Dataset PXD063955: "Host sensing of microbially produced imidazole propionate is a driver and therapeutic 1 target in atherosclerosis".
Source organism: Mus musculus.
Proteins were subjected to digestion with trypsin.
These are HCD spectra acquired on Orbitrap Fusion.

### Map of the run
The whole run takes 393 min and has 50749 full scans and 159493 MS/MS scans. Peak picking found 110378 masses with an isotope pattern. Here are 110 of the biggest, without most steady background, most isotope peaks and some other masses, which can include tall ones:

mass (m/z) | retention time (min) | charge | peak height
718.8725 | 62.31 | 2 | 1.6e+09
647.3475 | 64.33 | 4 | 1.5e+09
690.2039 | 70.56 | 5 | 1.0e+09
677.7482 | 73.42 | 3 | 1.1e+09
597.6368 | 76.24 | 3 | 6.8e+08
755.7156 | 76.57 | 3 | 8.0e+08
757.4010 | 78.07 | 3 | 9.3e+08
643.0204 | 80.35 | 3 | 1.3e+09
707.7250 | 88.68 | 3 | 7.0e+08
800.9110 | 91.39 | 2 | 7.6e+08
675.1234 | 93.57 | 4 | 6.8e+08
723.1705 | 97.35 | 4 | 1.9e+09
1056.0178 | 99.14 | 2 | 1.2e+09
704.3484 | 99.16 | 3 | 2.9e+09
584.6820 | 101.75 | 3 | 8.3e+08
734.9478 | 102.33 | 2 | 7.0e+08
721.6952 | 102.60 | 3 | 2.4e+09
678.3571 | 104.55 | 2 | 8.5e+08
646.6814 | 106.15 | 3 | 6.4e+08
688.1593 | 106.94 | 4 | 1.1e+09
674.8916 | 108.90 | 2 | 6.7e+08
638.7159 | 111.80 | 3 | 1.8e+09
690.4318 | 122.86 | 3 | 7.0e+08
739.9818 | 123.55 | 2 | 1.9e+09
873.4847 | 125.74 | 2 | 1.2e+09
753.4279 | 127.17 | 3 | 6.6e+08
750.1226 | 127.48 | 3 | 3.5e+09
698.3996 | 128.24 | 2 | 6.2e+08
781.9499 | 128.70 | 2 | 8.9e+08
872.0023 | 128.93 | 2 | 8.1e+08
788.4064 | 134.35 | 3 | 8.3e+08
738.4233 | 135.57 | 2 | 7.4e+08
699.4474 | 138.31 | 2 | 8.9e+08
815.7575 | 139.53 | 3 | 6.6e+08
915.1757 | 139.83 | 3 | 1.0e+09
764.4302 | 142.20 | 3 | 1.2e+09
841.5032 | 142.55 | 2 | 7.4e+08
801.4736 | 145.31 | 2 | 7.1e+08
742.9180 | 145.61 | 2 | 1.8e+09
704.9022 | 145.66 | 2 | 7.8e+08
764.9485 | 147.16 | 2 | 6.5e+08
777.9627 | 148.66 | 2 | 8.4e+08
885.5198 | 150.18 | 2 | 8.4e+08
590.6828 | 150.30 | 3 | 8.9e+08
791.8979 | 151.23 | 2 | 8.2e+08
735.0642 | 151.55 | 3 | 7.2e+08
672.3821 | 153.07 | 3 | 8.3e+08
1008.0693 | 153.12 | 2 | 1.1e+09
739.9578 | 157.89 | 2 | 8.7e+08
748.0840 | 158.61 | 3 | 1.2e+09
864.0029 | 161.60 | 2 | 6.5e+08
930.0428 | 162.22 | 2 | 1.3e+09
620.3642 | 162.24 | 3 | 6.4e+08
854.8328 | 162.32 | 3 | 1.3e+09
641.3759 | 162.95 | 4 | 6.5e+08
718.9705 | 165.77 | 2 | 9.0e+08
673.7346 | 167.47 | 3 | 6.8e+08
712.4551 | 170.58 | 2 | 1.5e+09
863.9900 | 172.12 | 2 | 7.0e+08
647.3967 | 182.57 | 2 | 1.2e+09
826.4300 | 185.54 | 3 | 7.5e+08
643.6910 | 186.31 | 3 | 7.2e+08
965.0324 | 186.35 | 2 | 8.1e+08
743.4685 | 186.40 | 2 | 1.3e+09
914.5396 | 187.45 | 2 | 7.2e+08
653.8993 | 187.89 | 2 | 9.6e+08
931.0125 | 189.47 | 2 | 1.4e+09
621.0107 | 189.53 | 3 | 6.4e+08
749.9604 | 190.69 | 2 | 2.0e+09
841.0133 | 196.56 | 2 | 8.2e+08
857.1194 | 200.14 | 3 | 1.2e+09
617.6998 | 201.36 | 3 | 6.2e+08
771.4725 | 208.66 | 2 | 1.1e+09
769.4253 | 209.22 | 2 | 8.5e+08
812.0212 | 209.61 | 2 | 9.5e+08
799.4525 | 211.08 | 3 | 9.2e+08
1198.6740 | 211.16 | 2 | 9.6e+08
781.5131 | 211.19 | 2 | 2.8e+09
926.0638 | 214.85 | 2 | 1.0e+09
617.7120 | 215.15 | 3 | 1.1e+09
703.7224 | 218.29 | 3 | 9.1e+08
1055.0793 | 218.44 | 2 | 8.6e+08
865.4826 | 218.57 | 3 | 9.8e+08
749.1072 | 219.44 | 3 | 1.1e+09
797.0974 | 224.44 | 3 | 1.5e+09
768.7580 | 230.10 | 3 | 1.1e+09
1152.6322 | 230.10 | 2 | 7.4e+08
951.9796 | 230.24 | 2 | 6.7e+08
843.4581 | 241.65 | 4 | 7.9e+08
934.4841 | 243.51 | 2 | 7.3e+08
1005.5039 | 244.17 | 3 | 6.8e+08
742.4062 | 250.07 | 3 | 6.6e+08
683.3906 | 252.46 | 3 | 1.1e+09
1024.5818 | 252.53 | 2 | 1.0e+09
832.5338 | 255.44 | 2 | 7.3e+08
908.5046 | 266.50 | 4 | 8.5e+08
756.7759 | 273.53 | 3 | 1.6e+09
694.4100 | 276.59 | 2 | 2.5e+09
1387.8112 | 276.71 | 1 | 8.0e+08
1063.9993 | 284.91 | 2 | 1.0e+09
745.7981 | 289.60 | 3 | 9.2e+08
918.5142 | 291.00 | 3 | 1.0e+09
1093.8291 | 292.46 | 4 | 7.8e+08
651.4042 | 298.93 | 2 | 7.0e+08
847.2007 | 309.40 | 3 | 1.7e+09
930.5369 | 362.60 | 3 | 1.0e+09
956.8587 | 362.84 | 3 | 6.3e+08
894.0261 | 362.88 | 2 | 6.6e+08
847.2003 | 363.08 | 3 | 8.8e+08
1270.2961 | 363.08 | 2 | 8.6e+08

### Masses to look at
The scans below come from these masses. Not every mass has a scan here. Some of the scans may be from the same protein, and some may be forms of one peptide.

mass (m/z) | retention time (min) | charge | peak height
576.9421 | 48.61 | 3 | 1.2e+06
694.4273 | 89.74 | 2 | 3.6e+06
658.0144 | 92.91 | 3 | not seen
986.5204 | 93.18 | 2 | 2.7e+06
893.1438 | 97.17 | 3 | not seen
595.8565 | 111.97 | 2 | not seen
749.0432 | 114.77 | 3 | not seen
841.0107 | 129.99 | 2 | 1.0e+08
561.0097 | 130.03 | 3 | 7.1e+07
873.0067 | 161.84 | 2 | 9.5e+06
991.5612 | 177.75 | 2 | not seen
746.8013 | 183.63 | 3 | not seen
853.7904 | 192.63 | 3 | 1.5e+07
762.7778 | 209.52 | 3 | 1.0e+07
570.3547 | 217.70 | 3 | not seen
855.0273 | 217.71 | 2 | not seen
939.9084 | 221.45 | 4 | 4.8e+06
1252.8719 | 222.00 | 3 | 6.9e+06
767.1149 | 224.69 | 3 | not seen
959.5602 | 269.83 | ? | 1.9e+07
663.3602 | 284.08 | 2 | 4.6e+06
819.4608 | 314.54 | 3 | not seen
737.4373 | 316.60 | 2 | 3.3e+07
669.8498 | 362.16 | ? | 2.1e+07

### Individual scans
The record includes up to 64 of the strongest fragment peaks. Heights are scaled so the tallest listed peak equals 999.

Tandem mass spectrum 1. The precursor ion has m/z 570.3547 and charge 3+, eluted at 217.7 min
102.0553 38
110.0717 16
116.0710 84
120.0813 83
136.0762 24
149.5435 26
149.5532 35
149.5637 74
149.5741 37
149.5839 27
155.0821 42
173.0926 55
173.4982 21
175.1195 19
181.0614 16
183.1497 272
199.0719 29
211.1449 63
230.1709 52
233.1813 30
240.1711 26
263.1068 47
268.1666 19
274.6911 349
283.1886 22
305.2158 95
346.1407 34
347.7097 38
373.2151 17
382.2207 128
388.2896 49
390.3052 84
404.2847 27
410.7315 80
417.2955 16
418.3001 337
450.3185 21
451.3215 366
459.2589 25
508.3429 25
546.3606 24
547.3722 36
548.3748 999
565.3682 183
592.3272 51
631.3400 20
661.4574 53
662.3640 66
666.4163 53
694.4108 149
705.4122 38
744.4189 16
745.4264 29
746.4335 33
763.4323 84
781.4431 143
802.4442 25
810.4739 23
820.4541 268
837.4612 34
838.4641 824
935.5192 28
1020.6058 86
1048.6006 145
Candidate: [TMTpro]-IFESGPILPK[TMTpro]
P(correct): 99%
From: Targeting protein for Xklp2 (Tpx2, A2APB8)
Fragment ions: 451.3215 y1, 548.3748 y2, 274.6911 y2++, 661.4574 y3, 418.3001 b1, 565.3682 b2, 694.4108 b3, 781.4431 b4, 838.4641 b5, 935.5192 b6, 1048.6006 b7, 763.4323 b4-H2O, 820.4541 b5-H2O, 390.3052 a1, 666.4163 a3, 810.4739 a5, 1020.6058 a7, 155.0821 internal-GP, 183.1497 internal-PI-CO, 211.1449 internal-PI, 268.1666 internal-GPI, 102.0553 immonium E, 120.0813 immonium F, 305.2158 whole tag

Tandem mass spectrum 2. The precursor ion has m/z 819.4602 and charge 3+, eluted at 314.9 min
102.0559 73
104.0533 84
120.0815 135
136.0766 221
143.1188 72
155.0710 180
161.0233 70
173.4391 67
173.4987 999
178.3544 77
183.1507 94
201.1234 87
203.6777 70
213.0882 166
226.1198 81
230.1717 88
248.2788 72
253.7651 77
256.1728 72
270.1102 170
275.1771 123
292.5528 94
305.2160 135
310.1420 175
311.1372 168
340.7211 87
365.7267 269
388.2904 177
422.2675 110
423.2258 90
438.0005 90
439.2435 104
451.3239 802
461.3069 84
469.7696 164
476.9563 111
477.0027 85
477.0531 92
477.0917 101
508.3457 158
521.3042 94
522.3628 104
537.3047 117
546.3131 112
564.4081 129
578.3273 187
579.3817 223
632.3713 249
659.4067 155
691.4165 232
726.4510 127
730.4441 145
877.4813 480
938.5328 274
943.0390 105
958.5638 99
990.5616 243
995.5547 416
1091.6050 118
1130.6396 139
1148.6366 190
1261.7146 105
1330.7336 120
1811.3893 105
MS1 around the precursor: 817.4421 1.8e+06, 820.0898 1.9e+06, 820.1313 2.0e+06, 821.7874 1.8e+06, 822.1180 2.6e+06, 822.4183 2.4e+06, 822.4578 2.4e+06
Candidate: [TMTpro]-SWIEGLTGLSIGPDFQK[TMTpro]
P(correct): 99%
From: Calponin-2 (Cnn2, Q08093)
Fragment ions: 451.3239 y1, 579.3817 y2, 726.4510 y3, 938.5328 y5, 469.7696 y5++, 995.5547 y6, 578.3273 b2, 691.4165 b3, 877.4813 b5, 990.5616 b6, 1091.6050 b7, 1148.6366 b8, 1261.7146 b9, 546.3131 y7-NH3++, 1130.6396 b8-H2O, 1330.7336 b10-H2O, 270.1102 internal-GPD, 102.0559 immonium E, 120.0815 immonium F, 305.2160 whole tag

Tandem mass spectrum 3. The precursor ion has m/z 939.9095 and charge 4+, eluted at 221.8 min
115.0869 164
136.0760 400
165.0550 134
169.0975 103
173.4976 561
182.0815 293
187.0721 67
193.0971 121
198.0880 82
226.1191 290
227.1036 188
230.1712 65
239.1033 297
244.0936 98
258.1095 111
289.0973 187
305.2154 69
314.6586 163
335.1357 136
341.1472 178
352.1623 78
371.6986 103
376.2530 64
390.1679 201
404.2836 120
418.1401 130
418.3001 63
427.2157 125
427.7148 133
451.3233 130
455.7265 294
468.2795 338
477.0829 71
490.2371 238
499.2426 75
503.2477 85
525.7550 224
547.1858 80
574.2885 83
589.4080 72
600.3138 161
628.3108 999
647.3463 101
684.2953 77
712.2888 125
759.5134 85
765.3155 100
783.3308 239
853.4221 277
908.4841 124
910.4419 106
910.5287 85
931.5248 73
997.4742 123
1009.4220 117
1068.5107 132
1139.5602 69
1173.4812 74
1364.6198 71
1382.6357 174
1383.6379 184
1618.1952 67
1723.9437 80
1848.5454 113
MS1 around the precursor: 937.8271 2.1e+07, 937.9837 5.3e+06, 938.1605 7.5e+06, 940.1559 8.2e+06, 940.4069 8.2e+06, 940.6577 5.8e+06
Candidate: [TMTpro]-YC[Carbamidomethyl]PQGSAADGAPAGDGQGEAPEYLAYC[Carbamidomethyl]QEEAGY
P(correct): 90%
From: Calponin-2 (Cnn2, Q08093)
Fragment ions: 182.0815 y1, 239.1033 y2, 468.2795 b1, 628.3108 b2, 853.4221 b4, 910.4419 b5, 997.4742 b6, 1068.5107 b7, 1139.5602 b8, 1382.6357 b11, 1364.6198 b11-H2O, 600.3138 a2, 226.1191 internal-GAP, 244.0936 internal-ADG, 258.1095 internal-AAD, 341.1472 internal-DGAP, 390.1679 internal-PEY, 418.1401 internal-C[Carbamidomethyl]QE, 503.2477 internal-PEYL, 547.1858 internal-C[Carbamidomethyl]QEE, 574.2885 internal-PEYLA, 136.0760 immonium Y, 305.2154 whole tag, 1383.6379 b11 M+1

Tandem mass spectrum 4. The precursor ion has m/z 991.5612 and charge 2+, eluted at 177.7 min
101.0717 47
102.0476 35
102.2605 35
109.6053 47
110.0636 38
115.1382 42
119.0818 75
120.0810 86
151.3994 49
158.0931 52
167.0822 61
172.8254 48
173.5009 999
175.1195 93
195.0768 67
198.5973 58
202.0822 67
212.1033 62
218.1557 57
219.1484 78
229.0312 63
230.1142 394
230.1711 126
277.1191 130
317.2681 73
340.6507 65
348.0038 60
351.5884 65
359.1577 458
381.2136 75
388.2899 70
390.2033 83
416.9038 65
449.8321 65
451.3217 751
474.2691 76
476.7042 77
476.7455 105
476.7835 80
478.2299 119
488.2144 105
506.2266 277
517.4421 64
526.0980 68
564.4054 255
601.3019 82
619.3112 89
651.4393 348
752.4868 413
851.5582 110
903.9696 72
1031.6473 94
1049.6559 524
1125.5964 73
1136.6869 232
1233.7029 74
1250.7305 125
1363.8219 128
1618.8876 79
Candidate: TQEFILNSPTVTSIK[TMTpro]
P(correct): 99%
From: Peroxisomal acyl-coenzyme A oxidase 1 (Acox1, Q9R0H0)
Fragment ions: 451.3217 y1, 564.4054 y2, 651.4393 y3, 752.4868 y4, 851.5582 y5, 1049.6559 y7, 1136.6869 y8, 1250.7305 y9, 1363.8219 y10, 230.1142 b2, 359.1577 b3, 506.2266 b4, 619.3112 b5, 1031.6473 y7-H2O, 1233.7029 y9-NH3, 212.1033 b2-H2O, 488.2144 b4-H2O, 601.3019 b5-H2O, 478.2299 a4, 202.0822 internal-NS, 277.1191 internal-EF, 390.2033 internal-EFI, 101.0717 immonium Q, 120.0810 immonium F

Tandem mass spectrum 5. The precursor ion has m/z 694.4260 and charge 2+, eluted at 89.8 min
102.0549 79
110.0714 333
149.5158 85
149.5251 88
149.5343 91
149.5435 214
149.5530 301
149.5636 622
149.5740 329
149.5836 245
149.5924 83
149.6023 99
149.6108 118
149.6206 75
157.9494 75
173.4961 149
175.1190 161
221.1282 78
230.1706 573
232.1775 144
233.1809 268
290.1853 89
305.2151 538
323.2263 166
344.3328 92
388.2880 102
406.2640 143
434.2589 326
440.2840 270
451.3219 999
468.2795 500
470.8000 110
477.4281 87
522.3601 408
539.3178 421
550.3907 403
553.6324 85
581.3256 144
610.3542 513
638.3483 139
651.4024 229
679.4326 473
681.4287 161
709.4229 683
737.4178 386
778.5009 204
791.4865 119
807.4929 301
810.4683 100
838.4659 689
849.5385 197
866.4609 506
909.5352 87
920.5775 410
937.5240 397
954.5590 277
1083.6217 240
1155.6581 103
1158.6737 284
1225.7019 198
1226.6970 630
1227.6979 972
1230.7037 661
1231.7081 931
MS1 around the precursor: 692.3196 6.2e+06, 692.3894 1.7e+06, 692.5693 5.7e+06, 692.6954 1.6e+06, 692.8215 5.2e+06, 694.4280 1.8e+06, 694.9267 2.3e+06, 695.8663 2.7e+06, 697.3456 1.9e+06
Candidate: [TMTpro]-YAAVEVK[TMTpro]
P(correct): 99%
From: Targeting protein for Xklp2 (Tpx2, A2APB8)
Fragment ions: 451.3219 y1, 550.3907 y2, 679.4326 y3, 778.5009 y4, 849.5385 y5, 920.5775 y6, 468.2795 b1, 539.3178 b2, 610.3542 b3, 709.4229 b4, 838.4659 b5, 440.2840 a1, 681.4287 a4, 810.4683 a5, 102.0549 immonium E, 305.2151 whole tag

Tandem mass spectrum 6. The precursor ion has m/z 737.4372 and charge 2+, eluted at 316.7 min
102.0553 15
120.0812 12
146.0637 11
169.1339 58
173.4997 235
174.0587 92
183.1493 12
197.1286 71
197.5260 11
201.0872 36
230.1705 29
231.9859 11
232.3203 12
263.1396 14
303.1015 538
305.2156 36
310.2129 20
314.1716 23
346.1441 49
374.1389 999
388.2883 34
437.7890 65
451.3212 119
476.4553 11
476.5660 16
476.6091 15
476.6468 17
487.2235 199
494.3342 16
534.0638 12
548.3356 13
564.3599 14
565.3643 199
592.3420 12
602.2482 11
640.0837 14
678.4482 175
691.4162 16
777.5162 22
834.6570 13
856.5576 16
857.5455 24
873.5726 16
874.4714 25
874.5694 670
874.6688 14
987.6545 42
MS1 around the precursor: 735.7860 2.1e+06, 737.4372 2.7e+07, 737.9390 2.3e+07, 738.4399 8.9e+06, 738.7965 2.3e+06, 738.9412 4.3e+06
Candidate: [Acetyl]-MEALIPVINK[TMTpro]
P(correct): 99%
From: Dynamin-1-like protein (Dnm1l, Q8K1M6)
Fragment ions: 451.3212 y1, 565.3643 y2, 678.4482 y3, 777.5162 y4, 874.5694 y5, 437.7890 y5++, 987.6545 y6, 494.3342 y6++, 174.0587 b1, 303.1015 b2, 374.1389 b3, 487.2235 b4, 548.3356 y2-NH3, 857.5455 y5-NH3, 146.0637 a1, 346.1441 a3, 169.1339 internal-PV-CO, 197.1286 internal-PV, 201.0872 internal-EA, 310.2129 internal-IPV, 314.1716 internal-EAL, 102.0553 immonium E, 305.2156 whole tag

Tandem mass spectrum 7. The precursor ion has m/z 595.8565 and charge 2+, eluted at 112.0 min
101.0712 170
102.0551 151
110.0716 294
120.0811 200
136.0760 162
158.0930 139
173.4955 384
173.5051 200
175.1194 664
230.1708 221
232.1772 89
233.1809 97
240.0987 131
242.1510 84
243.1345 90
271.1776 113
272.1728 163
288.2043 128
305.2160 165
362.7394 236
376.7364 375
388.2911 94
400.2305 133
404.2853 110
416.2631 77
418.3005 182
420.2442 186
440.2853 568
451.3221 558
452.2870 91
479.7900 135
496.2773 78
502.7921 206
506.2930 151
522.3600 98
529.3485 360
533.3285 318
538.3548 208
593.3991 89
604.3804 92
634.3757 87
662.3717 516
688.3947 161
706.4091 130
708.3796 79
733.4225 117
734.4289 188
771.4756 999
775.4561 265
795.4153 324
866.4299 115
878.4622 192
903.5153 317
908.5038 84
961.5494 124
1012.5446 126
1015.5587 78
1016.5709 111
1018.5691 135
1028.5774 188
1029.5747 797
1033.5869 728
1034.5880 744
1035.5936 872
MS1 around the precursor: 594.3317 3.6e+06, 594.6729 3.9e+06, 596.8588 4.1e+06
Candidate: [TMTpro]-DIELQIR
P(correct): 99%
From: Dynamin-1-like protein (Dnm1l, Q8K1M6)
Fragment ions: 175.1194 y1, 288.2043 y2, 416.2631 y3, 529.3485 y4, 771.4756 y6, 420.2442 b1, 533.3285 b2, 662.3717 b3, 775.4561 b4, 903.5153 b5, 158.0930 y1-NH3, 271.1776 y2-NH3, 634.3757 a3, 101.0712 immonium Q, 102.0551 immonium E, 305.2160 whole tag

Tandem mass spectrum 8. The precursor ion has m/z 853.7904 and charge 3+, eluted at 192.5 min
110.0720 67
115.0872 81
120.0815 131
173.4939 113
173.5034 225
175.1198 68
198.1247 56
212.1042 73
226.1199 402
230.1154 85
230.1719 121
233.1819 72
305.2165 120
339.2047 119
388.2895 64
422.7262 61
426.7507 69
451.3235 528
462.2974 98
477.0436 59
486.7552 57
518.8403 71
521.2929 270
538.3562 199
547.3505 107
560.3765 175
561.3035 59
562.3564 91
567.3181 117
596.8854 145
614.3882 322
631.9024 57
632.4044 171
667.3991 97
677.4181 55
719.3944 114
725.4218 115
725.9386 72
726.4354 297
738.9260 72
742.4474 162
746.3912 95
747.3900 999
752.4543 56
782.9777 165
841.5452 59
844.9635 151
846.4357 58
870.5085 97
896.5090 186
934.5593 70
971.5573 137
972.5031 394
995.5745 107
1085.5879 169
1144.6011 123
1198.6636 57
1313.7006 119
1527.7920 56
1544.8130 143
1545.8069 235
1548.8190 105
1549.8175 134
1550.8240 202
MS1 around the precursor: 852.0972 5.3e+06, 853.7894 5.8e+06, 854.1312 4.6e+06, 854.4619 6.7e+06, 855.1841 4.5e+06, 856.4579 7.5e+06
Candidate: [TMTpro]-SEPEPQILDFQTQQYK[TMTpro]
P(correct): 99%
From: Peroxisomal acyl-coenzyme A oxidase 1 (Acox1, Q9R0H0)
Fragment ions: 451.3235 y1, 614.3882 y2, 742.4474 y3, 870.5085 y4, 971.5573 y5, 521.2929 b2, 747.3900 b4, 972.5031 b6, 1085.5879 b7, 1198.6636 b8, 1313.7006 b9, 725.4218 y3-NH3, 719.3944 a4, 339.2047 internal-PQI, 567.3181 internal-PQILD, 120.0815 immonium F, 305.2165 whole tag

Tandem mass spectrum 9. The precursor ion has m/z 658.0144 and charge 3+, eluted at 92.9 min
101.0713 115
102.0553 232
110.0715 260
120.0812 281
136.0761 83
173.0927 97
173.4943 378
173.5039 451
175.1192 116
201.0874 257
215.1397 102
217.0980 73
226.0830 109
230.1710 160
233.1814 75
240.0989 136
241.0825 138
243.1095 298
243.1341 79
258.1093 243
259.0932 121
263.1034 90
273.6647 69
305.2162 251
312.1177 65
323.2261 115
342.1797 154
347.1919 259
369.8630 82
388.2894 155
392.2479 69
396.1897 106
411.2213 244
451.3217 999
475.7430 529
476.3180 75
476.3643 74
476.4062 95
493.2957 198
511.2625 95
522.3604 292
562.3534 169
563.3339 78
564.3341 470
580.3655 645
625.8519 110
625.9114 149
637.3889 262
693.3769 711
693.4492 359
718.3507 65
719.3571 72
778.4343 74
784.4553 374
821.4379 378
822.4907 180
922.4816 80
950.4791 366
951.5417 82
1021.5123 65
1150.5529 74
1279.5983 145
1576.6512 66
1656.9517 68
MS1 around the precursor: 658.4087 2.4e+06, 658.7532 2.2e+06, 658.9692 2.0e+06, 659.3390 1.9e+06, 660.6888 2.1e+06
Candidate: [TMTpro]-STAEQEAEELEK[TMTpro]
P(correct): 99%
From: Targeting protein for Xklp2 (Tpx2, A2APB8)
Fragment ions: 451.3217 y1, 580.3655 y2, 693.4492 y3, 822.4907 y4, 951.5417 y5, 392.2479 b1, 493.2957 b2, 564.3341 b3, 693.3769 b4, 821.4379 b5, 950.4791 b6, 1021.5123 b7, 1150.5529 b8, 1279.5983 b9, 562.3534 y2-H2O, 563.3339 y2-NH3, 922.4816 a6, 101.0713 immonium Q, 102.0553 immonium E, 305.2162 whole tag

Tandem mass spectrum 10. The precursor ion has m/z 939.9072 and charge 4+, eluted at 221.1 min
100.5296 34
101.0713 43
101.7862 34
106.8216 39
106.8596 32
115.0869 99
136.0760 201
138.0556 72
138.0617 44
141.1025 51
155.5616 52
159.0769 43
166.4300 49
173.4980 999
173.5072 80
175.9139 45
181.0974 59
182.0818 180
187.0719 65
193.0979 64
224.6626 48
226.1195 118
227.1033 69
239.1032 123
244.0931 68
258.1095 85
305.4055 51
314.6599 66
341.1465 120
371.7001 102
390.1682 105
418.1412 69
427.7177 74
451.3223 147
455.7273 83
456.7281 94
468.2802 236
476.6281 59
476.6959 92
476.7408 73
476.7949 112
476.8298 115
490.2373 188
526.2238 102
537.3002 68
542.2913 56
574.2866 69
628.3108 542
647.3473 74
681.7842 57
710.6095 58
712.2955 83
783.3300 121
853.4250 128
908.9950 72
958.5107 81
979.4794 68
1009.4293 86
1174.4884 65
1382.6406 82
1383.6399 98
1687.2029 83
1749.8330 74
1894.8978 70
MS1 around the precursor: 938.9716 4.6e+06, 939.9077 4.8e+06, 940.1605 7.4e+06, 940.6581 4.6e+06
The same precursor as scan 3. The peaks in common include scan 3's b1, b2, b4, b11, y1 and y2.
Candidate: [TMTpro]-YC[Carbamidomethyl]PQGSAADGAPAGDGQGEAPEYLAYC[Carbamidomethyl]QEEAGY
P(correct): 60%
From: Calponin-2 (Cnn2, Q08093), if the peptide is right
Fragment ions: 182.0818 y1, 239.1032 y2, 468.2802 b1, 628.3108 b2, 853.4250 b4, 1382.6406 b11, 226.1195 internal-GAP, 244.0931 internal-ADG, 258.1095 internal-AAD, 341.1465 internal-DGAP, 390.1682 internal-PEY, 418.1412 internal-C[Carbamidomethyl]QE, 574.2866 internal-PEYLA, 101.0713 immonium Q, 136.0760 immonium Y, 1383.6399 b11 M+1

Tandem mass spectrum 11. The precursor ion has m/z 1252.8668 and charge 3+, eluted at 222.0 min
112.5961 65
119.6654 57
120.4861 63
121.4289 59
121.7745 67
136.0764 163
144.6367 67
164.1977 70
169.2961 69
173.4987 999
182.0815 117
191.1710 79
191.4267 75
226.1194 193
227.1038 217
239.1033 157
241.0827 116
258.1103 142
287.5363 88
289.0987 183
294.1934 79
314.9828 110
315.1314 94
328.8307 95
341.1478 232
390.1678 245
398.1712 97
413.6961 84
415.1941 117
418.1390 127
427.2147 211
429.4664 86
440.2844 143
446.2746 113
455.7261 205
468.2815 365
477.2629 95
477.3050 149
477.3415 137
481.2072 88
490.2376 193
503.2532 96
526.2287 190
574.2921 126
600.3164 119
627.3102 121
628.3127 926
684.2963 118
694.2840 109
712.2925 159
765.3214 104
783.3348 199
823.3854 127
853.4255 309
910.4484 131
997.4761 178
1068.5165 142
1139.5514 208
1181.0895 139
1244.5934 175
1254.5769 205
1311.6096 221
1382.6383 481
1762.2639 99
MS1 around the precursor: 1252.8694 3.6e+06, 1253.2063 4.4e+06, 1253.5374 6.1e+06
The same neutral mass as scan 3, in a different charge state and at about the same time. Shared peaks include scan 3's b4, b5, b6, b7, b8, b11, y1 and y2.
Candidate: [TMTpro]-YC[Carbamidomethyl]PQGSAADGAPAGDGQGEAPEYLAYC[Carbamidomethyl]QEEAGY
P(correct): 90%
From: Calponin-2 (Cnn2, Q08093)
Fragment ions: 182.0815 y1, 239.1033 y2, 468.2815 b1, 628.3127 b2, 853.4255 b4, 910.4484 b5, 997.4761 b6, 1068.5165 b7, 1139.5514 b8, 1254.5769 b9, 1311.6096 b10, 1382.6383 b11, 440.2844 a1, 600.3164 a2, 226.1194 internal-GAP, 258.1103 internal-AAD, 315.1314 internal-QGE, 341.1478 internal-DGAP, 390.1678 internal-PEY, 398.1712 internal-PAGDG, 418.1390 internal-C[Carbamidomethyl]QE, 503.2532 internal-PEYL, 526.2287 internal-PAGDGQ, 574.2921 internal-PEYLA, 136.0764 immonium Y

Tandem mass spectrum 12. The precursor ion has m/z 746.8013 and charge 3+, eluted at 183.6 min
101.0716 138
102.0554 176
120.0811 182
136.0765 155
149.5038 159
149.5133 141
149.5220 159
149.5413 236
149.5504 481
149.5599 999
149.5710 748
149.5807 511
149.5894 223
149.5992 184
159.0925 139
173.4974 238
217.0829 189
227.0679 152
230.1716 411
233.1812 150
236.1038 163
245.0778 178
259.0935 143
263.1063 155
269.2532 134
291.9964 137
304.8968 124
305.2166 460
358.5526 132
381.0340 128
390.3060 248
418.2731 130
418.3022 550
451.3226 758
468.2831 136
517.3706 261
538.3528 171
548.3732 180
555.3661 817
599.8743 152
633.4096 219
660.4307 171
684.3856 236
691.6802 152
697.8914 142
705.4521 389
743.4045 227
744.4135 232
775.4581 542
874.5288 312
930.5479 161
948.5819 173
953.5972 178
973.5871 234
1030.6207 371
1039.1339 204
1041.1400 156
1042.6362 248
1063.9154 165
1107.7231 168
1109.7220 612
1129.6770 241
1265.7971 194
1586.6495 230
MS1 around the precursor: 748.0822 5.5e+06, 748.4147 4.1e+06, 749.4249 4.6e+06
Candidate: [TMTpro]-ILEDVVGVPEK[TMTpro]K[TMTpro]
P(correct): 99%
From: Targeting protein for Xklp2 (Tpx2, A2APB8)
Fragment ions: 451.3226 y1, 1109.7220 y4, 555.3661 y4++, 1265.7971 y6, 633.4096 y6++, 418.3022 b1, 660.4307 b3, 775.4581 b4, 874.5288 b5, 973.5871 b6, 1030.6207 b7, 1129.6770 b8, 390.3060 a1, 102.0554 immonium E, 305.2166 whole tag

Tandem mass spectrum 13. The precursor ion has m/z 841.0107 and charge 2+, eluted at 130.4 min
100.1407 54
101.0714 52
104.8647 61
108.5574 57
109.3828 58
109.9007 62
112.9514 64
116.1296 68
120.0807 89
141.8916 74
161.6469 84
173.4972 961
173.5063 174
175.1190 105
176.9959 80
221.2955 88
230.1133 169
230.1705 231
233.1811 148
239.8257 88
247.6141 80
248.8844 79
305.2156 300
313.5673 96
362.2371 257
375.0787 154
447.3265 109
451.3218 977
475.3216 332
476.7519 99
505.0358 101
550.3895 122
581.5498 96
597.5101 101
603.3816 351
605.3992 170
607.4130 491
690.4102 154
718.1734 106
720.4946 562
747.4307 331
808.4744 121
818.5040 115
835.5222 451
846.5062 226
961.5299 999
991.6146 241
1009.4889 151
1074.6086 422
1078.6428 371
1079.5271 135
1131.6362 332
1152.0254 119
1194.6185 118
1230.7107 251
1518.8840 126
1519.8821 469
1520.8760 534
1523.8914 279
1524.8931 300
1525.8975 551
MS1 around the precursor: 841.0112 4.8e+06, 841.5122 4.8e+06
Candidate: [TMTpro]-GLQSGVDIGVK[TMTpro]
P(correct): 99%
From: Calponin-2 (Cnn2, Q08093)
Fragment ions: 451.3218 y1, 550.3895 y2, 607.4130 y3, 720.4946 y4, 835.5222 y5, 991.6146 y7, 1078.6428 y8, 362.2371 b1, 475.3216 b2, 603.3816 b3, 690.4102 b4, 747.4307 b5, 846.5062 b6, 961.5299 b7, 1074.6086 b8, 1131.6362 b9, 1230.7107 b10, 818.5040 y5-NH3, 447.3265 a2, 101.0714 immonium Q, 305.2156 whole tag

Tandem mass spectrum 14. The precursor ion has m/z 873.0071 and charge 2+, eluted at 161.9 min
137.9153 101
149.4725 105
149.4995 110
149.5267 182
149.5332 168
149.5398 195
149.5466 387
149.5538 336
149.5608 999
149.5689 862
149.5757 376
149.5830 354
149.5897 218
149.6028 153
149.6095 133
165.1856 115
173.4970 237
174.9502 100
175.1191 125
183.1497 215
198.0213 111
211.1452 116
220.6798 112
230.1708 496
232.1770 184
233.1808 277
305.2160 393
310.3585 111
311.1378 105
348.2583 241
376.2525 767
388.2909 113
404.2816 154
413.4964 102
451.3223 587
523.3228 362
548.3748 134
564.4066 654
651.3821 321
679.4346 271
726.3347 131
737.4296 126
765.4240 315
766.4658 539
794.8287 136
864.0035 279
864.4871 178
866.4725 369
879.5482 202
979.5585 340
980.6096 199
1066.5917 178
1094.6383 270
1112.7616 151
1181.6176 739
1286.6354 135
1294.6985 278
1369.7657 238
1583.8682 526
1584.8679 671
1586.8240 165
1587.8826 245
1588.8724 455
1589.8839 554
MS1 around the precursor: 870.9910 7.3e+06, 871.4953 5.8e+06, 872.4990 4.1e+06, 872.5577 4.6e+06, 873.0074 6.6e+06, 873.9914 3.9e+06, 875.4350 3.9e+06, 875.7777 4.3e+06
Candidate: [TMTpro]-AFQNTLSDLK[TMTpro]
P(correct): 99%
From: aldose reductase (Akr1b10, Q8BIV6)
Fragment ions: 451.3223 y1, 564.4066 y2, 679.4346 y3, 766.4658 y4, 879.5482 y5, 1094.6383 y7, 1369.7657 y9, 376.2525 b1, 523.3228 b2, 651.3821 b3, 765.4240 b4, 866.4725 b5, 979.5585 b6, 1066.5917 b7, 1181.6176 b8, 1294.6985 b9, 348.2583 a1, 737.4296 a4, 864.0035 p-H2O++, 305.2160 whole tag

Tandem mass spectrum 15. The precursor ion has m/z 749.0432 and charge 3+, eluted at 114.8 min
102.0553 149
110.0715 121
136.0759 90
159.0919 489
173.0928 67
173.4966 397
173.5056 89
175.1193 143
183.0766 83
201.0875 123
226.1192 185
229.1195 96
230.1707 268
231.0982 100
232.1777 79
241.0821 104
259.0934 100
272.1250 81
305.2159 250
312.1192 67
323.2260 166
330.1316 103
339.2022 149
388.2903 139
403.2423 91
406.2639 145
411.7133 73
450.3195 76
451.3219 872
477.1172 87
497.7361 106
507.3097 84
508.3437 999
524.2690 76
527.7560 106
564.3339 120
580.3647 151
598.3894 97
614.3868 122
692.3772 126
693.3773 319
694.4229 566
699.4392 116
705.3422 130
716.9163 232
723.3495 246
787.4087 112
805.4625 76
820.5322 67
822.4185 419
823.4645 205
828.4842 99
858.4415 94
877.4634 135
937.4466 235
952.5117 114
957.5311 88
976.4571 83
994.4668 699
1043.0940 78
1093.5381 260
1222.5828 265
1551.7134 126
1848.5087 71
Candidate: [TMTpro]-TTGEEN[Deamidated]GVEAEEWGK[TMTpro]
P(correct): 99%
From: Dynamin-1-like protein (Dnm1l, Q8K1M6)
Fragment ions: 451.3219 y1, 508.3437 y2, 694.4229 y3, 823.4645 y4, 952.5117 y5, 406.2639 b1, 507.3097 b2, 564.3339 b3, 693.3773 b4, 822.4185 b5, 937.4466 b6, 994.4668 b7, 1093.5381 b8, 1222.5828 b9, 1551.7134 b12, 339.2022 y3-NH3++, 805.4625 y4-H2O, 976.4571 b7-H2O, 173.0928 internal-EA-CO, 183.0766 internal-EA-H2O, 201.0875 internal-EA, 229.1195 internal-VE, 231.0982 internal-EE-CO, 241.0821 internal-EE-H2O, 259.0934 internal-EE, 272.1250 internal-N[Deamidated]GV, 312.1192 internal-EAE-H2O, 330.1316 internal-EAE, 102.0553 immonium E, 159.0919 immonium W, 305.2159 whole tag

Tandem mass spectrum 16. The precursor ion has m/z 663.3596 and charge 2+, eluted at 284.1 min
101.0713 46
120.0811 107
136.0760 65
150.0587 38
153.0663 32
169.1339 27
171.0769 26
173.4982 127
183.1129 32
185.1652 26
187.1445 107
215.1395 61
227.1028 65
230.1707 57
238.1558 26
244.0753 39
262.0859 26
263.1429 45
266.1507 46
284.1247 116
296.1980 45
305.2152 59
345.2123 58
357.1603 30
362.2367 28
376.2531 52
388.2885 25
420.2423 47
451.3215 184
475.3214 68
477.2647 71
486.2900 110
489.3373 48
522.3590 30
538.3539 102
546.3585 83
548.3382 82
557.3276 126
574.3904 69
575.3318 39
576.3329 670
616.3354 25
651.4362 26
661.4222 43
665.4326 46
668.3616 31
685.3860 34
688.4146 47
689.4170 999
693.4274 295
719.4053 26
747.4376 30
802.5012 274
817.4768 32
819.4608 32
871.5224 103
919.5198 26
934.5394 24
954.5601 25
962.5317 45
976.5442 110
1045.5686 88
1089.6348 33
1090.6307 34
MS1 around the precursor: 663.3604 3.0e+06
Candidate: [TMTpro]-DGVILC[Carbamidomethyl]TLM
P(correct): 99%
From: Calponin-2 (Cnn2, Q08093)
Fragment ions: 150.0587 y1, 263.1429 y2, 420.2423 b1, 477.2647 b2, 576.3329 b3, 689.4170 b4, 802.5012 b5, 962.5317 b6, 1045.5686 b7-H2O, 548.3382 a3, 661.4222 a4, 934.5394 a6, 187.1445 internal-TL-CO, 215.1395 internal-TL, 244.0753 internal-C[Carbamidomethyl]T-H2O, 262.0859 internal-C[Carbamidomethyl]T, 305.2152 whole tag

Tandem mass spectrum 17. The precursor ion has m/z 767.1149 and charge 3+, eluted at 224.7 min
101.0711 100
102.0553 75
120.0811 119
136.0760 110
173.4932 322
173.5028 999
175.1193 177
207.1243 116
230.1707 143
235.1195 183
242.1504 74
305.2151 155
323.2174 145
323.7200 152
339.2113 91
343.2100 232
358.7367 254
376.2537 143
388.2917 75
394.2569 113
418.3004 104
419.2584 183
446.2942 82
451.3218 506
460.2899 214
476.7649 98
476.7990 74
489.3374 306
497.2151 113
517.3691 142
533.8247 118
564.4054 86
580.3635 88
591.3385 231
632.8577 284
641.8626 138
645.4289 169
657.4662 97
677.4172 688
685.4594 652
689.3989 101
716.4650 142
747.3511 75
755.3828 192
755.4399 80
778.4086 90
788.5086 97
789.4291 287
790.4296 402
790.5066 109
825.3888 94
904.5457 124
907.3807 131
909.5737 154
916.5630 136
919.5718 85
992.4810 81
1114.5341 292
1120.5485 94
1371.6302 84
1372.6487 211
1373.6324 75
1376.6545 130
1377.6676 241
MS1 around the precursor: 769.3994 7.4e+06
Candidate: [TMTpro]-ALPVPHFDTINLPEK[TMTpro]
P(correct): 99%
From: Targeting protein for Xklp2 (Tpx2, A2APB8)
Fragment ions: 451.3218 y1, 580.3635 y2, 677.4172 y3, 339.2113 y3++, 790.5066 y4, 904.5457 y5, 376.2537 b1, 489.3374 b2, 685.4594 b4, 919.5718 b6, 460.2899 b6++, 533.8247 b7++, 591.3385 b8++, 641.8626 b9++, 632.8577 b9-H2O++, 689.3989 b10-H2O++, 657.4662 a4, 497.2151 internal-PHFD, 102.0553 immonium E, 120.0811 immonium F, 305.2151 whole tag

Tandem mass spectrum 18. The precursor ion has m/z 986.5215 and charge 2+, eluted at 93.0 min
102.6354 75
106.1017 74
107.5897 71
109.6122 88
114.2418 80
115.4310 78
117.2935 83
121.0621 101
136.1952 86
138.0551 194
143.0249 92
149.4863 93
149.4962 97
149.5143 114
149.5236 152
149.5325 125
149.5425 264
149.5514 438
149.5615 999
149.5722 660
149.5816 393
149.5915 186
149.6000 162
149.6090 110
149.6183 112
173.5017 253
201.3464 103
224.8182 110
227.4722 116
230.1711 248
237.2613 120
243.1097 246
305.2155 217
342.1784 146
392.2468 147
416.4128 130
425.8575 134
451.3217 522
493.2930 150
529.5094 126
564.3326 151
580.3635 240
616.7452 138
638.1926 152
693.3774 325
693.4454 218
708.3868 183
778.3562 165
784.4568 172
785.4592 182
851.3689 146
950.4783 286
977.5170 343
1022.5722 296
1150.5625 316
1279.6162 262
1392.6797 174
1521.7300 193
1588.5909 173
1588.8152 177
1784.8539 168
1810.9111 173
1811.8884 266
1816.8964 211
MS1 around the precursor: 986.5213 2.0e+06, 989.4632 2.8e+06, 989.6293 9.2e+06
The same neutral mass as scan 9, at another charge and at about the same time. Recurring here: scan 9's b3, b4, b6, b8, b9, y1, y2 and y3.
Candidate: [TMTpro]-STAEQEAEELEK[TMTpro]
P(correct): 99%
From: Targeting protein for Xklp2 (Tpx2, A2APB8)
Fragment ions: 451.3217 y1, 580.3635 y2, 693.4454 y3, 1022.5722 y6, 392.2468 b1, 493.2930 b2, 564.3326 b3, 693.3774 b4, 950.4783 b6, 1150.5625 b8, 1279.6162 b9, 1392.6797 b10, 1521.7300 b11, 977.5170 p-H2O++, 305.2155 whole tag

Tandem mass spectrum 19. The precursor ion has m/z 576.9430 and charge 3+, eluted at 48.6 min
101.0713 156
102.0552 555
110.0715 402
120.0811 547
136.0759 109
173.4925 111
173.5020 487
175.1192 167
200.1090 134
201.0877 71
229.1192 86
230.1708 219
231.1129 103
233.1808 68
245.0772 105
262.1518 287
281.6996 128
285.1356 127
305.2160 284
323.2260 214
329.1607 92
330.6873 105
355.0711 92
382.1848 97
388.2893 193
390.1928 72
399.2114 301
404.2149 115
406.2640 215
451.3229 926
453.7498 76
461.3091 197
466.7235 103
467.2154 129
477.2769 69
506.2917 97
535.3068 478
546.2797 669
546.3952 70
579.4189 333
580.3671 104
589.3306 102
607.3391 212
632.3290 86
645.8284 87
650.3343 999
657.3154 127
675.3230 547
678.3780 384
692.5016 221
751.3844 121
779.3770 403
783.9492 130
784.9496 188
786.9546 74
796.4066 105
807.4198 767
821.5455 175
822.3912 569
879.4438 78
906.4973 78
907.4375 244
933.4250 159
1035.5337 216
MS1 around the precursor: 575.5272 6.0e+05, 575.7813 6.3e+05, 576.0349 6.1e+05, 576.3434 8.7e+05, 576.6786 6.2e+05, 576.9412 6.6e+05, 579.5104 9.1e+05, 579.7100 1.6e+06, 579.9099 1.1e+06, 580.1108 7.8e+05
Candidate: [TMTpro]-TEDEQFEFHSR
P(correct): 99%
From: Targeting protein for Xklp2 (Tpx2, A2APB8)
Fragment ions: 175.1192 y1, 262.1518 y2, 399.2114 y3, 200.1090 y3++, 546.2797 y4, 675.3230 y5, 822.3912 y6, 406.2640 b1, 535.3068 b2, 650.3343 b3, 779.3770 b4, 907.4375 b5, 382.1848 y3-NH3, 657.3154 y5-H2O, 329.1607 y5-H2O++, 933.4250 y7-NH3, 466.7235 y7-H2O++, 467.2154 y7-NH3++, 632.3290 b3-H2O, 751.3844 a4, 879.4438 a5, 245.0772 internal-ED, 285.1356 internal-FH, 101.0713 immonium Q, 102.0552 immonium E, 110.0715 immonium H, 120.0811 immonium F, 305.2160 whole tag

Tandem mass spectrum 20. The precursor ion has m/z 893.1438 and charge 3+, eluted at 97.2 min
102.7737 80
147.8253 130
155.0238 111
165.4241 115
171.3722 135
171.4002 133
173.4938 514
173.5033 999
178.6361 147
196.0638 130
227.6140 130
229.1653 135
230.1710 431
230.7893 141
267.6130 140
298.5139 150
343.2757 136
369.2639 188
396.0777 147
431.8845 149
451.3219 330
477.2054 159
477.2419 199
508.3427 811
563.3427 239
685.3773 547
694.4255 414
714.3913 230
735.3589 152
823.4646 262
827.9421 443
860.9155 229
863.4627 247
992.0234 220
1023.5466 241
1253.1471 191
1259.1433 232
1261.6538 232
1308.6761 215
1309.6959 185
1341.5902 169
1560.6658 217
Relative to scan 15, this peptide measures about 432.30 Da heavier. Shared peaks include that scan's y1, y2, y3 and y4.
Candidate: [TMTpro]-K[TMTpro]TTGEEN[Deamidated]GVEAEEWGK[TMTpro]
P(correct): 98%
From: Dynamin-1-like protein (Dnm1l, Q8K1M6)
Fragment ions: 451.3219 y1, 508.3427 y2, 694.4255 y3, 823.4646 y4, 1023.5466 y6, 1308.6761 y9, 369.2639 b1++, 563.3427 b5++, 685.3773 b7++, 827.9421 b10++, 863.4627 b11++

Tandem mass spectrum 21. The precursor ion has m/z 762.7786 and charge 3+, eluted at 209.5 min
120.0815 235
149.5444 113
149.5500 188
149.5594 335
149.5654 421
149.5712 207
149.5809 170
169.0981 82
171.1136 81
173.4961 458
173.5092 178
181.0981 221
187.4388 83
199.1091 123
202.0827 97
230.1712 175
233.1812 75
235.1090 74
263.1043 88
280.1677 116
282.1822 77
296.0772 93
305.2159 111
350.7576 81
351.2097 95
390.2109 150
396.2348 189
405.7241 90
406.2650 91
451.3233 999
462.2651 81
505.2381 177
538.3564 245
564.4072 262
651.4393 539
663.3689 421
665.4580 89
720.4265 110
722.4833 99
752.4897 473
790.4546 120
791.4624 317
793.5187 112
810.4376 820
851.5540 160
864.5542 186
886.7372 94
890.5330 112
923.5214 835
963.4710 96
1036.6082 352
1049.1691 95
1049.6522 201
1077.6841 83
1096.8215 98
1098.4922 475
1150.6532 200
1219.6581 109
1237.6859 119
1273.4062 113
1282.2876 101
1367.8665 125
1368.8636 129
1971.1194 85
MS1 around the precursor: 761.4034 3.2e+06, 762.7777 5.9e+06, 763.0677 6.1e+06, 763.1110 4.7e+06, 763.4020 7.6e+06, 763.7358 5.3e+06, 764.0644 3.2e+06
Relative to scan 4, this peptide measures about 304.21 Da heavier. The peaks in common include that scan's y1, y2, y3, y4, y5 and y7. Shifted by that mass: scan 4's b3 to 663.3689, b4 to 810.4376, b5 to 923.5214.
Candidate: [TMTpro]-TQEFILNSPTVTSIK[TMTpro]
P(correct): 99%
From: Peroxisomal acyl-coenzyme A oxidase 1 (Acox1, Q9R0H0)
Fragment ions: 451.3233 y1, 564.4072 y2, 651.4393 y3, 752.4897 y4, 851.5540 y5, 1049.6522 y7, 406.2650 b1, 663.3689 b3, 810.4376 b4, 923.5214 b5, 1036.6082 b6, 1150.6532 b7, 1237.6859 b8, 171.1136 internal-PT-CO, 181.0981 internal-PT-H2O, 199.1091 internal-PT, 202.0827 internal-NS, 120.0815 immonium F, 305.2159 whole tag

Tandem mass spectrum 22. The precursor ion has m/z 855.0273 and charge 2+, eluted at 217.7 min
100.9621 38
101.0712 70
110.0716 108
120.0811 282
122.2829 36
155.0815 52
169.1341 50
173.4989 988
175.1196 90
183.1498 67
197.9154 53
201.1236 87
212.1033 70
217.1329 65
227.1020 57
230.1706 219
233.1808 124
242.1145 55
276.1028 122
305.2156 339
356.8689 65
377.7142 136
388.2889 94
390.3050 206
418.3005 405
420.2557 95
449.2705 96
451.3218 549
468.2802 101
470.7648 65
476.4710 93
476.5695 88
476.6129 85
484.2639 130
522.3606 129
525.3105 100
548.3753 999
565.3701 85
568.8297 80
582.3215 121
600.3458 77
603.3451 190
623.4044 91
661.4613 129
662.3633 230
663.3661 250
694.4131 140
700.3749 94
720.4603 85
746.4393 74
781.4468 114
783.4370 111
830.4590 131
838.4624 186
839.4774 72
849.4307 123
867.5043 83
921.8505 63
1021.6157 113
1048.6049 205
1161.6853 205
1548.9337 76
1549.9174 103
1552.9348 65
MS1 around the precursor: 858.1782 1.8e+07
Same neutral mass as scan 1, in a different charge state and at about the same time. The peaks in common include scan 1's b2, b3, b4, b5, b7, y1, y2 and y3.
Candidate: [TMTpro]-IFESGPILPK[TMTpro]
P(correct): 99%
From: Targeting protein for Xklp2 (Tpx2, A2APB8)
Fragment ions: 451.3218 y1, 548.3753 y2, 661.4613 y3, 418.3005 b1, 565.3701 b2, 694.4131 b3, 781.4468 b4, 838.4624 b5, 1048.6049 b7, 1161.6853 b8, 390.3050 a1, 242.1145 internal-SGP, 120.0811 immonium F, 305.2156 whole tag

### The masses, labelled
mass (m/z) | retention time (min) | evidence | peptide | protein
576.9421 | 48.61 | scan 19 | [TMTpro]-TEDEQFEFHSR | Tpx2
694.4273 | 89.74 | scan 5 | [TMTpro]-YAAVEVK[TMTpro] | Tpx2
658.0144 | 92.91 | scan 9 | [TMTpro]-STAEQEAEELEK[TMTpro] | Tpx2
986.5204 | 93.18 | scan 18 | [TMTpro]-STAEQEAEELEK[TMTpro] | Tpx2
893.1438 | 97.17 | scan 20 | [TMTpro]-K[TMTpro]TTGEEN[Deamidated]GVEAEEWGK[TMTpro] | Dnm1l
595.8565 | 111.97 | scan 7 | [TMTpro]-DIELQIR | Dnm1l
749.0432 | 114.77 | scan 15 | [TMTpro]-TTGEEN[Deamidated]GVEAEEWGK[TMTpro] | Dnm1l
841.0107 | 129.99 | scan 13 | [TMTpro]-GLQSGVDIGVK[TMTpro] | Cnn2
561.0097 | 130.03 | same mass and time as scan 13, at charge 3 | [TMTpro]-GLQSGVDIGVK[TMTpro] | Cnn2
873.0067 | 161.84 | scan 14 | [TMTpro]-AFQNTLSDLK[TMTpro] | Akr1b10
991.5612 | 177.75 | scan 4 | TQEFILNSPTVTSIK[TMTpro] | Acox1
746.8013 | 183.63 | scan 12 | [TMTpro]-ILEDVVGVPEK[TMTpro]K[TMTpro] | Tpx2
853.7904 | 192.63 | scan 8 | [TMTpro]-SEPEPQILDFQTQQYK[TMTpro] | Acox1
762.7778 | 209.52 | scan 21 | [TMTpro]-TQEFILNSPTVTSIK[TMTpro] | Acox1
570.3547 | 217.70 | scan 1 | [TMTpro]-IFESGPILPK[TMTpro] | Tpx2
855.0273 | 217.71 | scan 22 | [TMTpro]-IFESGPILPK[TMTpro] | Tpx2
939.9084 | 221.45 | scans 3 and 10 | [TMTpro]-YC[Carbamidomethyl]PQGSAADGAPAGDGQGEAPEYLAYC[Carbamidomethyl]QEEAGY | Cnn2
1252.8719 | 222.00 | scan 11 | [TMTpro]-YC[Carbamidomethyl]PQGSAADGAPAGDGQGEAPEYLAYC[Carbamidomethyl]QEEAGY | Cnn2
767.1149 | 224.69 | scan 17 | [TMTpro]-ALPVPHFDTINLPEK[TMTpro] | Tpx2
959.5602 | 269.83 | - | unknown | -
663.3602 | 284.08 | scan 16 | [TMTpro]-DGVILC[Carbamidomethyl]TLM | Cnn2
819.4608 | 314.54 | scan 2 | [TMTpro]-SWIEGLTGLSIGPDFQK[TMTpro] | Cnn2
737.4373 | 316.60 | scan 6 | [Acetyl]-MEALIPVINK[TMTpro] | Dnm1l
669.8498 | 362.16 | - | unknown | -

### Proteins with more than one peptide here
- Scans 1, 5, 9, 12, 17, 18, 19 and 22: 6 peptides of Targeting protein for Xklp2 (Tpx2, A2APB8). These scans cover residues 385-396, 411-420, 450-460, 466-477, 567-581 and 720-726 of its 745 residues.
- Scans 2, 3, 11, 13 and 16: 4 peptides of Calponin-2 (Cnn2, Q08093). These scans cover residues 36-52, 56-64, 135-145 and 273-305 of its 305 residues. Scan 10 may belong here too.
- Scans 4, 8 and 21: 2 peptides of Peroxisomal acyl-coenzyme A oxidase 1 (Acox1, Q9R0H0). These scans cover residues 160-174 and 315-330 of its 661 residues.
- Scans 6, 7, 15 and 20: 4 peptides of Dynamin-1-like protein (Dnm1l, Q8K1M6). These scans cover residues 1-10, 77-92 and 161-167 of its 736 residues.